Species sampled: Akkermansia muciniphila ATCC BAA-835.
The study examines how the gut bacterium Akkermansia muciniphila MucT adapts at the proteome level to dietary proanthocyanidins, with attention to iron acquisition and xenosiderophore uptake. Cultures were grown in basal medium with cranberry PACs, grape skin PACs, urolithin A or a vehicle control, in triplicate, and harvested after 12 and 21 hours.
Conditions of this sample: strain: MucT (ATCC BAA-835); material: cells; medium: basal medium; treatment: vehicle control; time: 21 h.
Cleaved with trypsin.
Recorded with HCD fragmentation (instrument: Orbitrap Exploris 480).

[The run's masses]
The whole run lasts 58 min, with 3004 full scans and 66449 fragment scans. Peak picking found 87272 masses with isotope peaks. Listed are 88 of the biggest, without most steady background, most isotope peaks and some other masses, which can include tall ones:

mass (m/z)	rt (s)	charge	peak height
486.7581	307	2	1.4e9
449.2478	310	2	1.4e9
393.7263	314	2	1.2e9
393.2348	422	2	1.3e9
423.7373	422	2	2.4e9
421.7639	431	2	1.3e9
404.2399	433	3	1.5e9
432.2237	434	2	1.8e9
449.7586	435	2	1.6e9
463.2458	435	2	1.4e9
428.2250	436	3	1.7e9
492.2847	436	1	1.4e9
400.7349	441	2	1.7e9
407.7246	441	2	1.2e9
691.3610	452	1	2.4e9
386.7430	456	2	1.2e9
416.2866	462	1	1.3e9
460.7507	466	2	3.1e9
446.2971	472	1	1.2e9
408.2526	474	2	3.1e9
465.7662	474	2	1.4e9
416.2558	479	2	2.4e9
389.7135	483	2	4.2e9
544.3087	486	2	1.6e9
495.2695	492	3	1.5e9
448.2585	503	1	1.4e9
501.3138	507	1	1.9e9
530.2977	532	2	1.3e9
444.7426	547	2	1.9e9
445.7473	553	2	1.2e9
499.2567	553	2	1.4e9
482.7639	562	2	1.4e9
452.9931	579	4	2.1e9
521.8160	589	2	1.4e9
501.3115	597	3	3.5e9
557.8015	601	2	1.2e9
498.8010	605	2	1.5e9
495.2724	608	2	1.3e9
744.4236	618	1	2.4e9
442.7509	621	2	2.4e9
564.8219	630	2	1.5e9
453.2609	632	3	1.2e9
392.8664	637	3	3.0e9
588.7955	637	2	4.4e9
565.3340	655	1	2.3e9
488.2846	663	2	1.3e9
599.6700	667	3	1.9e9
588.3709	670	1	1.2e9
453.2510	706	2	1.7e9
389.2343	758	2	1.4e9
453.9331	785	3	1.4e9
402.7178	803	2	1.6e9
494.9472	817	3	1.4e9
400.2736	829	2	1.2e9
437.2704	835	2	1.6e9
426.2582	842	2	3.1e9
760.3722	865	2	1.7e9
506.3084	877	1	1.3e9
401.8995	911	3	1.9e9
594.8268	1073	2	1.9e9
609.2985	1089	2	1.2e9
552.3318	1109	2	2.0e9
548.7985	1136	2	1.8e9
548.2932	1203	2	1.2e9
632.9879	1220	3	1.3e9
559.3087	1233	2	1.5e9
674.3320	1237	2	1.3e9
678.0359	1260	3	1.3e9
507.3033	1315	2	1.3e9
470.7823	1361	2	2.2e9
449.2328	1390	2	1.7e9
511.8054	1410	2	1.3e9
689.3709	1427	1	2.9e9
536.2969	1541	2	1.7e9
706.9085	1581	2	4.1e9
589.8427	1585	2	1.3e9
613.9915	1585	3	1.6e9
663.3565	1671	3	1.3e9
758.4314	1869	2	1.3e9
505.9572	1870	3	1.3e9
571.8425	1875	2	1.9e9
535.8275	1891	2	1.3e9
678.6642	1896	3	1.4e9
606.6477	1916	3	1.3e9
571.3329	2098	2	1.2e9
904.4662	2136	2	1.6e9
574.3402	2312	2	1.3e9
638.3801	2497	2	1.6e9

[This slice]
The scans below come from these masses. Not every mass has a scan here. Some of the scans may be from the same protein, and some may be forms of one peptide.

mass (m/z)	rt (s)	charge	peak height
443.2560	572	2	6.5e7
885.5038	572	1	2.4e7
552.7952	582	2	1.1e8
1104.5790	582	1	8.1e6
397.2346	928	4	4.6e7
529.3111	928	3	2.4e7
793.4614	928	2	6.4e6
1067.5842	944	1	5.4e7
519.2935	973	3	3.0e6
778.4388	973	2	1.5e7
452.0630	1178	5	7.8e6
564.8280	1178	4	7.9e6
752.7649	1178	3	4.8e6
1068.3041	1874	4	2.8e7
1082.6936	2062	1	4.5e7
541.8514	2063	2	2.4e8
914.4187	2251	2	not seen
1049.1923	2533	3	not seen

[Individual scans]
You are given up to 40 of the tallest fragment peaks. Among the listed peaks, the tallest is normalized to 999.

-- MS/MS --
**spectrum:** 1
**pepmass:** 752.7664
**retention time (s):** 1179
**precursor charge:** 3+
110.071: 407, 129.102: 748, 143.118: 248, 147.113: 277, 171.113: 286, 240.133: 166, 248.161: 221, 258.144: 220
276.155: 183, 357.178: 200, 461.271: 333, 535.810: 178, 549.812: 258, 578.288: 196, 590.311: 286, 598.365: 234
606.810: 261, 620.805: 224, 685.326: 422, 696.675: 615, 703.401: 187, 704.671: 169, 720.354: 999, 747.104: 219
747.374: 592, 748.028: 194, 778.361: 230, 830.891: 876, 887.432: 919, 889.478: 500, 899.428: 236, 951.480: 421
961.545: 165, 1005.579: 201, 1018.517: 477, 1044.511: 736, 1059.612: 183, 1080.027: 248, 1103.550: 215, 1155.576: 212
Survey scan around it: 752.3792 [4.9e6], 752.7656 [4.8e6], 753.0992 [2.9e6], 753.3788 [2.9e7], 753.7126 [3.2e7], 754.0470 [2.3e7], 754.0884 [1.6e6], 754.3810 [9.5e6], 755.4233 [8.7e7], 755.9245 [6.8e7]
Proposed peptide: VILREHNVHVELKQIAETK (90%)
From: Vitamin B12-dependent ribonucleotide reductase (Amuc_1970, B2UNR7)
Fragment ions:
m/z 110.071: imm(H)
m/z 129.102: y1-18
m/z 147.113: y1
m/z 248.161: y2
m/z 549.812: b9(2+)
m/z 1059.612: y9
Likely co-fragmented peptide: VAGEKLGNGNYHEWIEGKEK [z=3] - b2 171.113, y2 276.155, b4 357.178, y4 461.271, y5 590.311, y6 703.401, y7 889.478, y8 1018.517, b11 1103.550, y9 1155.576

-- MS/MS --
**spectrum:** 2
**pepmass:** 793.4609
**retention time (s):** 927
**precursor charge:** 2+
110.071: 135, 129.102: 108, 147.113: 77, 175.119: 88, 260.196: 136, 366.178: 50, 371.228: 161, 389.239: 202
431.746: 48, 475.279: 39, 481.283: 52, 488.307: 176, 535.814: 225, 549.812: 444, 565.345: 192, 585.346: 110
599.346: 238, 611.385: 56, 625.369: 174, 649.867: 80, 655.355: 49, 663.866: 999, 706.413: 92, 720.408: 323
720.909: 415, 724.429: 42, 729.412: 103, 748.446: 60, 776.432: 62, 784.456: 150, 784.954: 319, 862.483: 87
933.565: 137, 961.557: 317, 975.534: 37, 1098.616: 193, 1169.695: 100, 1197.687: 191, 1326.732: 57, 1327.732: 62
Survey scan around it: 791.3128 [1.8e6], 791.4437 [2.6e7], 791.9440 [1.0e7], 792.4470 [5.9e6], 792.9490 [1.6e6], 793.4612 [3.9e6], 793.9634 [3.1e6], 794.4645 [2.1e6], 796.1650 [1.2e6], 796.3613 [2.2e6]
Compared with scan 1, this peptide measures about 670.37 Da lighter. The peaks in common include that scan's b9(2+) and y1. Moved by the same mass: scan 1's y9 to 389.239 (y3 here).
Proposed peptide: VILREHNVHVELK (99%)
From: Vitamin B12-dependent ribonucleotide reductase (Amuc_1970, B2UNR7)
Fragment ions:
m/z 110.071: imm(H)
m/z 129.102: y1-18
m/z 147.113: y1
m/z 260.196: y2
m/z 366.178: int HVE
m/z 371.228: y3-18
m/z 389.239: y3
m/z 431.746: b7(2+)
m/z 481.283: b8(2+)
m/z 488.307: y4
m/z 549.812: b9(2+)
m/z 599.346: b10(2+)
m/z 611.385: b5
m/z 625.369: y5
m/z 655.355: b11-17(2+)
m/z 663.866: b11(2+)
m/z 720.408: b12(2+)
m/z 720.909: b12(2+) M+1
m/z 724.429: y6
m/z 748.446: b6
m/z 784.456: prec-18(2+)
m/z 784.954: prec-17(2+)
m/z 862.483: b7
m/z 933.565: a8
m/z 961.557: b8
m/z 975.534: y8
m/z 1098.616: b9
m/z 1169.695: a10
m/z 1197.687: b10
m/z 1326.732: b11
m/z 1327.732: b11 M+1

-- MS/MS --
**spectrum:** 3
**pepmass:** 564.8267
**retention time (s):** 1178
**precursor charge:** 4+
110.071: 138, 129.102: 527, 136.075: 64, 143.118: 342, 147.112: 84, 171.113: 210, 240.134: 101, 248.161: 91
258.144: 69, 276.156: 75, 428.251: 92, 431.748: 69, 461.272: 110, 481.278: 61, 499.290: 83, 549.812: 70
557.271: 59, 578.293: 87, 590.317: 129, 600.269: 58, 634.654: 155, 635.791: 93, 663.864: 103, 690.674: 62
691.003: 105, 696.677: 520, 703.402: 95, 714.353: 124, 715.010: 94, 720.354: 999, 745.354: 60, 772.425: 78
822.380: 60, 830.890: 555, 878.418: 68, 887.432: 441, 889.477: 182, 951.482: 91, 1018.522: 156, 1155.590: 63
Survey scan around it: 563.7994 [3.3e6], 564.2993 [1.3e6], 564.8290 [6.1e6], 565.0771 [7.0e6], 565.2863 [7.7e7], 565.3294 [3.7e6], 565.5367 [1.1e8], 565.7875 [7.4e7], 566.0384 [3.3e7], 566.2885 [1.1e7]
The same neutral mass as scan 1, at another charge and at about the same time. Recurring here: that scan's b9(2+), y1 and y2.
Proposed peptide: VILREHNVHVELKQIAETK (90%)
From: Vitamin B12-dependent ribonucleotide reductase (Amuc_1970, B2UNR7)
Fragment ions:
m/z 110.071: imm(H)
m/z 129.102: y1-18
m/z 147.112: y1
m/z 248.161: y2
m/z 431.748: b7(2+)
m/z 481.278: b8(2+)
m/z 549.812: b9(2+)
m/z 663.864: b11(2+)
Likely co-fragmented peptide: VAGEKLGNGNYHEWIEGKEK [z=4] - b2 171.113, y2 276.156, y4 461.272, y5 590.317, y6 703.402, y7 889.477, y8 1018.522

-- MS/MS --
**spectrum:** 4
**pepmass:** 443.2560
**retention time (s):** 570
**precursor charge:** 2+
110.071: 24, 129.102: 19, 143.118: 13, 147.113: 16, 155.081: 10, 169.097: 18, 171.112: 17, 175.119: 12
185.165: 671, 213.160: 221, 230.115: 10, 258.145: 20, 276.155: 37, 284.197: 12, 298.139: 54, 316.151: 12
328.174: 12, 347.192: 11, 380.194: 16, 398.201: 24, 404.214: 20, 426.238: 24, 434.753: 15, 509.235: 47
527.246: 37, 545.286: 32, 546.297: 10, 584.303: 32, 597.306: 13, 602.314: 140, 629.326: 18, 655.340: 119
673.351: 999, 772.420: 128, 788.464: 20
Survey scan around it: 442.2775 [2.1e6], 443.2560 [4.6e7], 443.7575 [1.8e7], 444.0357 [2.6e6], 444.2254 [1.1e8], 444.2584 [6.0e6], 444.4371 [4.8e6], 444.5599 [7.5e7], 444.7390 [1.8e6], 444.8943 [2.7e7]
Proposed peptide: LVAGTPAEK (99%)
From: Vitamin B12-dependent ribonucleotide reductase (Amuc_1970, B2UNR7)
Fragment ions:
m/z 129.102: y1-18
m/z 143.118: int VA-28
m/z 147.113: y1
m/z 169.097: int PA
m/z 171.112: int VA
m/z 185.165: a2
m/z 213.160: b2
m/z 230.115: int AGT
m/z 258.145: y2-18
m/z 276.155: y2
m/z 284.197: b3
m/z 298.139: int PAE
m/z 328.174: y7-18(2+)
m/z 347.192: y3
m/z 426.238: y4-18
m/z 584.303: y6-18
m/z 602.314: y6
m/z 655.340: y7-18
m/z 673.351: y7
m/z 772.420: y8

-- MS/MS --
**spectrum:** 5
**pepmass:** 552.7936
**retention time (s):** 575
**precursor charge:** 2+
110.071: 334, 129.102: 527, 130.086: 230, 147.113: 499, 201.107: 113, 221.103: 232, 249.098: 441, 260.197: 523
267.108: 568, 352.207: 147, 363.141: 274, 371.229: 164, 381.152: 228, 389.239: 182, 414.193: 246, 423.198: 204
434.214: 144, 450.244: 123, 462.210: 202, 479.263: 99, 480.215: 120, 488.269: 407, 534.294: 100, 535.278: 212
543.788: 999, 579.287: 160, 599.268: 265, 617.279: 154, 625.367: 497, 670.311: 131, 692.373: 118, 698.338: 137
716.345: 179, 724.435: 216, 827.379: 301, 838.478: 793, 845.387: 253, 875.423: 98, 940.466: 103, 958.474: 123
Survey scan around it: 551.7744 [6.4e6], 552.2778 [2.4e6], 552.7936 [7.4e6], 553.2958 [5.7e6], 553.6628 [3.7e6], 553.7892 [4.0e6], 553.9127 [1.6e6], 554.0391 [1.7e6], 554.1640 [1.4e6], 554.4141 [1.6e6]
Against scan 2, the neutral mass is about 481.33 Da lighter. The peaks in common include scan 2's y1, y2, y3, y5 and y6. Shifted by that mass: that scan's b6 to 267.108 (b2 here), b7 to 381.152 (b3 here), b8 to 480.215 (b4 here), b9 to 617.279 (b5 here), b10 to 716.345 (b6 here).
Proposed peptide: EHNVHVELK (99%)
From: Vitamin B12-dependent ribonucleotide reductase (Amuc_1970, B2UNR7)
Fragment ions:
m/z 110.071: imm(H)
m/z 129.102: y1-18
m/z 130.086: y1-17
m/z 147.113: y1
m/z 249.098: b2-18
m/z 260.197: y2
m/z 267.108: b2
m/z 363.141: b3-18
m/z 371.229: y3-18
m/z 381.152: b3
m/z 389.239: y3
m/z 414.193: b7-18(2+)
m/z 423.198: b7(2+)
m/z 450.244: int NVHV
m/z 462.210: b4-18
m/z 479.263: y8-18(2+)
m/z 480.215: b4
m/z 488.269: y8(2+)
m/z 543.788: prec-18(2+)
m/z 599.268: b5-18
m/z 617.279: b5
m/z 625.367: y5
m/z 698.338: b6-18
m/z 716.345: b6
m/z 724.435: y6
m/z 827.379: b7-18
m/z 838.478: y7
m/z 845.387: b7
m/z 940.466: b8-18
m/z 958.474: b8

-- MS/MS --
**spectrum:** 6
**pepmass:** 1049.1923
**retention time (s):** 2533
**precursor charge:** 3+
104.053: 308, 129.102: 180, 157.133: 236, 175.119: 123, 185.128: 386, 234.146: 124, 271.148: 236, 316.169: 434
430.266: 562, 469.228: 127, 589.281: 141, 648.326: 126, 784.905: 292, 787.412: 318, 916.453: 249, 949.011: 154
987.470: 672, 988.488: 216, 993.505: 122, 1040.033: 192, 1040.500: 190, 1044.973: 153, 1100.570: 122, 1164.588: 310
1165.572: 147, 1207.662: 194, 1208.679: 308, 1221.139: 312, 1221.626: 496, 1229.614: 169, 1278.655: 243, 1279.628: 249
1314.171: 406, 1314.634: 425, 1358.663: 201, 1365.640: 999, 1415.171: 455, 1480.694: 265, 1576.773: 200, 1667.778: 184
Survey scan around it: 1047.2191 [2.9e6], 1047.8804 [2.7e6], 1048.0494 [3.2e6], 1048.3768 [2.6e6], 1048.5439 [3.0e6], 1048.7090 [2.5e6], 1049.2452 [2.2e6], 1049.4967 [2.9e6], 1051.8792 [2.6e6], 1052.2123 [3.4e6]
Proposed peptide: LAMVCADLNVERGGFPIEEIAEGTYKYR as its M+1 isotope (99%)
From: Vitamin B12-dependent ribonucleotide reductase (Amuc_1970, B2UNR7)
Fragment ions:
m/z 104.053: imm(M)
m/z 157.133: a2
m/z 175.119: y1
m/z 185.128: b2
m/z 316.169: b3
m/z 469.228: int PIEE
m/z 589.281: b6
m/z 784.905: y13(2+)
m/z 787.412: y6
m/z 916.453: y7
m/z 987.470: y8
m/z 993.505: y17(2+)
m/z 1100.570: y9
m/z 1164.588: y20(2+)
m/z 1221.139: y21(2+)
m/z 1229.614: y10
m/z 1278.655: y22(2+)
m/z 1314.171: y23(2+)
m/z 1358.663: y11
m/z 1365.640: y24(2+)
m/z 1415.171: y25(2+)
m/z 1480.694: y26(2+)
m/z 1576.773: b15

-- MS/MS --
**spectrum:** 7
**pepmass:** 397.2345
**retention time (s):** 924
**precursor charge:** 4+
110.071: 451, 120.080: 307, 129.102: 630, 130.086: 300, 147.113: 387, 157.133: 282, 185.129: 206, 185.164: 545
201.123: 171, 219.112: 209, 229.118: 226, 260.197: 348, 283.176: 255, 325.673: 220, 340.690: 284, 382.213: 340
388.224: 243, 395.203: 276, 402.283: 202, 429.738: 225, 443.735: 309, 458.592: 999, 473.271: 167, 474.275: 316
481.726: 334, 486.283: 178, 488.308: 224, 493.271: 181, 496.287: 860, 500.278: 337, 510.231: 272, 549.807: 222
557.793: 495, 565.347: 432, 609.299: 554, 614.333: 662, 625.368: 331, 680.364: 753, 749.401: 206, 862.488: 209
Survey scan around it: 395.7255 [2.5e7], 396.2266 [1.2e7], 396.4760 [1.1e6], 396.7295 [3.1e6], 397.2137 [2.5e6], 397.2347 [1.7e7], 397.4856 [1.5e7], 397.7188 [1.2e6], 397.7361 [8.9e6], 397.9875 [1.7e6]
The same neutral mass as scan 2, at another charge and at about the same time. Shared peaks include scan 2's b7, b9(2+), y1, y2, y4 and y5.
Proposed peptide: VILREHNVHVELK (99%)
From: Vitamin B12-dependent ribonucleotide reductase (Amuc_1970, B2UNR7)
Fragment ions:
m/z 110.071: imm(H)
m/z 129.102: y1-18
m/z 130.086: y1-17
m/z 147.113: y1
m/z 185.164: a2
m/z 260.197: y2
m/z 458.592: y11(3+)
m/z 488.308: y4
m/z 496.287: y12(3+)
m/z 549.807: b9(2+)
m/z 625.368: y5
m/z 862.488: b7

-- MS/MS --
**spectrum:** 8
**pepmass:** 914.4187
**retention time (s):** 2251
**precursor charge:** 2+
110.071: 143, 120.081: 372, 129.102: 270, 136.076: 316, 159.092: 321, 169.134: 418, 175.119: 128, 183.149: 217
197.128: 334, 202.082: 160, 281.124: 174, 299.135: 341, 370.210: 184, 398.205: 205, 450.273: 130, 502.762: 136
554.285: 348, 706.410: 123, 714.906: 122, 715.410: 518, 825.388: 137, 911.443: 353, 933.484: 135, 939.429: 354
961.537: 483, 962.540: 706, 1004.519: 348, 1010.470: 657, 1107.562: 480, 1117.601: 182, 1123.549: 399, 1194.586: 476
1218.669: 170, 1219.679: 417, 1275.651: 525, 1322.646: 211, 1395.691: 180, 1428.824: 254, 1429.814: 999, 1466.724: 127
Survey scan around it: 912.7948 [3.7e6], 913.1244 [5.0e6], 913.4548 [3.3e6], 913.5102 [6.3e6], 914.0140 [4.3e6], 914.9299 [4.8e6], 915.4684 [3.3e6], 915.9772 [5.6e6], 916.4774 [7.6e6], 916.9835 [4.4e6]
Proposed peptide: GDFWQALANNGNTYTR (90%)
From: Vitamin B12-dependent ribonucleotide reductase (Amuc_1970, B2UNR7)
Fragment ions:
m/z 120.081: imm(F)
m/z 136.076: imm(Y)
m/z 159.092: imm(W)
m/z 175.119: y1
m/z 370.210: int ALAN
m/z 825.388: y7
m/z 939.429: y8
m/z 1010.470: y9
m/z 1123.549: y10
m/z 1194.586: y11
m/z 1322.646: y12
Likely co-fragmented peptide: QRLSDLGYAIYDAPAPVGSYVQCVR [z=3] - y8 911.443, b8 933.484, b9 1004.519, y10 1107.562, b10 1117.601, y12 1275.651, b12 1395.691, b13 1466.724

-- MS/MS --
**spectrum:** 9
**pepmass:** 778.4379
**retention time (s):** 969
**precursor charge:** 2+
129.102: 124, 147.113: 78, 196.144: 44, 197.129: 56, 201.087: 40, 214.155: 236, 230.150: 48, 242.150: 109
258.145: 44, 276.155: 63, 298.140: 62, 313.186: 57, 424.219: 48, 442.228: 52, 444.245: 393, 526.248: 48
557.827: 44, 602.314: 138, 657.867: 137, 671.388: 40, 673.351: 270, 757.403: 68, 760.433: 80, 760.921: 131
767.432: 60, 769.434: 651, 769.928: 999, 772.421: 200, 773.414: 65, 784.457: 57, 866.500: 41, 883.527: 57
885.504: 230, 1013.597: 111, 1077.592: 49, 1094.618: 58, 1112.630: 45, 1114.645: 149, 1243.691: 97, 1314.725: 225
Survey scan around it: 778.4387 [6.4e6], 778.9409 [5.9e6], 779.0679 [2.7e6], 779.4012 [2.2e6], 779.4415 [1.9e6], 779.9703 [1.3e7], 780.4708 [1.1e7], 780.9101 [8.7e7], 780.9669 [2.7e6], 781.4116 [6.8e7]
Relative to scan 4, this peptide measures about 670.36 Da heavier. Recurring here: that scan's y1, y2, y6, y7 and y8. Shifted by that mass: scan 4's b2 to 883.527 (b8 here).
Proposed peptide: QIAETKLVAGTPAEK (99%)
From: Vitamin B12-dependent ribonucleotide reductase (Amuc_1970, B2UNR7)
Fragment ions:
m/z 129.102: y1-18
m/z 147.113: y1
m/z 201.087: int AE
m/z 214.155: a2
m/z 230.150: int TK
m/z 242.150: b2
m/z 258.145: y2-18
m/z 276.155: y2
m/z 298.140: int PAE
m/z 313.186: b3
m/z 424.219: b4-18
m/z 442.228: b4
m/z 444.245: y4
m/z 526.248: b5-17
m/z 557.827: y11(2+)
m/z 602.314: y6
m/z 657.867: y13(2+)
m/z 673.351: y7
m/z 767.432: b7-17
m/z 769.434: prec-18(2+)
m/z 769.928: prec-17(2+)
m/z 772.421: y8
m/z 784.457: b7
m/z 866.500: b8-17
m/z 883.527: b8
m/z 885.504: y9
m/z 1013.597: y10
m/z 1094.618: b11-18
m/z 1112.630: b11
m/z 1114.645: y11
m/z 1243.691: y12
m/z 1314.725: y13

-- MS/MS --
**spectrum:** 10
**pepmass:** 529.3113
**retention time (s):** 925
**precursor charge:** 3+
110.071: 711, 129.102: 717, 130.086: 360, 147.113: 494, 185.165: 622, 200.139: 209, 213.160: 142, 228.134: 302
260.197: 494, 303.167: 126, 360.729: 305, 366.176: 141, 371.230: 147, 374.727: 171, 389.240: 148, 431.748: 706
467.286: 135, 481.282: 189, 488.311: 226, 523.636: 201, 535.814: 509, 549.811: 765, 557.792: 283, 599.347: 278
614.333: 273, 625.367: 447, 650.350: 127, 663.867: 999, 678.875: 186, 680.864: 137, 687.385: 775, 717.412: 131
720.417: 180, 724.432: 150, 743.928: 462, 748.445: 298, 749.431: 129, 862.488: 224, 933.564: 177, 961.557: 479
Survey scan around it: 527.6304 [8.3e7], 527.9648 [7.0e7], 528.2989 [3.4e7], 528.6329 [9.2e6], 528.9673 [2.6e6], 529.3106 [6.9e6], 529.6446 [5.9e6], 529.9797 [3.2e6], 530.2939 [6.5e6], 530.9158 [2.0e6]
The same neutral mass as scan 7, at another charge and at about the same time. Recurring here: that scan's b7, b9(2+), y1, y2, y4 and y5.
Proposed peptide: VILREHNVHVELK (99%)
From: Vitamin B12-dependent ribonucleotide reductase (Amuc_1970, B2UNR7)
Fragment ions:
m/z 110.071: imm(H)
m/z 129.102: y1-18
m/z 130.086: y1-17
m/z 147.113: y1
m/z 185.165: a2
m/z 213.160: b2
m/z 260.197: y2
m/z 366.176: int HVE
m/z 371.230: y3-18
m/z 374.727: b6(2+)
m/z 389.240: y3
m/z 431.748: b7(2+)
m/z 481.282: b8(2+)
m/z 488.311: y4
m/z 523.636: prec-17(3+)
m/z 549.811: b9(2+)
m/z 599.347: b10(2+)
m/z 625.367: y5
m/z 663.867: b11(2+)
m/z 678.875: y11-17(2+)
m/z 687.385: y11(2+)
m/z 724.432: y6
m/z 743.928: y12(2+)
m/z 748.445: b6
m/z 862.488: b7
m/z 933.564: a8
m/z 961.557: b8

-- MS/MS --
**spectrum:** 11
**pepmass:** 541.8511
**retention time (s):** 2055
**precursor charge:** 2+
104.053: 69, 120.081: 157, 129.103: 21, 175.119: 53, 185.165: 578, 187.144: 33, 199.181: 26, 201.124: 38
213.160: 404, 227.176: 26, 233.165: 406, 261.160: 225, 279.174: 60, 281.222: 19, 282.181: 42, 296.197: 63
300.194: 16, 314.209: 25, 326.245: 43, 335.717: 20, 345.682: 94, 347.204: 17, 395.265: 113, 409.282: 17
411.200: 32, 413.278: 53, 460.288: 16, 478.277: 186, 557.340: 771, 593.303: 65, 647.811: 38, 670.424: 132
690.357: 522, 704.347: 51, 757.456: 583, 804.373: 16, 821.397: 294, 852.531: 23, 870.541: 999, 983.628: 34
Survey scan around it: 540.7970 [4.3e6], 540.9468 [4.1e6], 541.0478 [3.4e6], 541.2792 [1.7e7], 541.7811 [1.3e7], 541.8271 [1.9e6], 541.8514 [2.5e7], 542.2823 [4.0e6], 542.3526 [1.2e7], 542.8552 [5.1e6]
Proposed peptide: VILSLPLATR (99%)
From: Vitamin B12-dependent ribonucleotide reductase (Amuc_1970, B2UNR7)
Fragment ions:
m/z 175.119: y1
m/z 185.165: a2
m/z 199.181: int IL-28
m/z 201.124: int LS
m/z 213.160: b2
m/z 227.176: int IL
m/z 279.174: y5(2+)
m/z 282.181: int PLA
m/z 296.197: int ILS-18
m/z 314.209: int ILS
m/z 326.245: b3
m/z 335.717: y6(2+)
m/z 347.204: y3
m/z 395.265: b4-18
m/z 413.278: b4
m/z 460.288: y4
m/z 557.340: y5
m/z 670.424: y6
m/z 757.456: y7
m/z 852.531: y8-18
m/z 870.541: y8
m/z 983.628: y9

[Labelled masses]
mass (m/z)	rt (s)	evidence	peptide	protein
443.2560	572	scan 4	LVAGTPAEK	Vitamin B12-dependent ribonucleotide reductase (B2UNR7)
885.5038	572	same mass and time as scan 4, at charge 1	LVAGTPAEK	Vitamin B12-dependent ribonucleotide reductase (B2UNR7)
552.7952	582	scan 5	EHNVHVELK	Vitamin B12-dependent ribonucleotide reductase (B2UNR7)
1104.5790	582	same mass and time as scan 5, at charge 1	EHNVHVELK	Vitamin B12-dependent ribonucleotide reductase (B2UNR7)
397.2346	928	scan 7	VILREHNVHVELK	Vitamin B12-dependent ribonucleotide reductase (B2UNR7)
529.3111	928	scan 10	VILREHNVHVELK	Vitamin B12-dependent ribonucleotide reductase (B2UNR7)
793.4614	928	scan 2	VILREHNVHVELK	Vitamin B12-dependent ribonucleotide reductase (B2UNR7)
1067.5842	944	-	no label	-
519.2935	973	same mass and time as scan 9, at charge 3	QIAETKLVAGTPAEK	Vitamin B12-dependent ribonucleotide reductase (B2UNR7)
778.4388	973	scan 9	QIAETKLVAGTPAEK	Vitamin B12-dependent ribonucleotide reductase (B2UNR7)
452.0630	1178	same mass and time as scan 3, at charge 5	VILREHNVHVELKQIAETK	Vitamin B12-dependent ribonucleotide reductase (B2UNR7)
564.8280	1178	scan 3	VILREHNVHVELKQIAETK	Vitamin B12-dependent ribonucleotide reductase (B2UNR7)
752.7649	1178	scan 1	VILREHNVHVELKQIAETK	Vitamin B12-dependent ribonucleotide reductase (B2UNR7)
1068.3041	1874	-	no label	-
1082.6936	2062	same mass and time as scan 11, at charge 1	VILSLPLATR	Vitamin B12-dependent ribonucleotide reductase (B2UNR7)
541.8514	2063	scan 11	VILSLPLATR	Vitamin B12-dependent ribonucleotide reductase (B2UNR7)
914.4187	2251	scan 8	GDFWQALANNGNTYTR	Vitamin B12-dependent ribonucleotide reductase (B2UNR7)
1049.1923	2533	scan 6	LAMVCADLNVERGGFPIEEIAEGTYKYR as its M+1 isotope	Vitamin B12-dependent ribonucleotide reductase (B2UNR7)

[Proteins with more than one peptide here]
- Scans 1, 2, 3, 4, 5, 6, 7, 8, 9, 10 and 11: 8 peptides of Vitamin B12-dependent ribonucleotide reductase (Amuc_1970, B2UNR7). These scans cover residues 312-339, 344-353, 382-397 and 497-524 of its 1180 residues.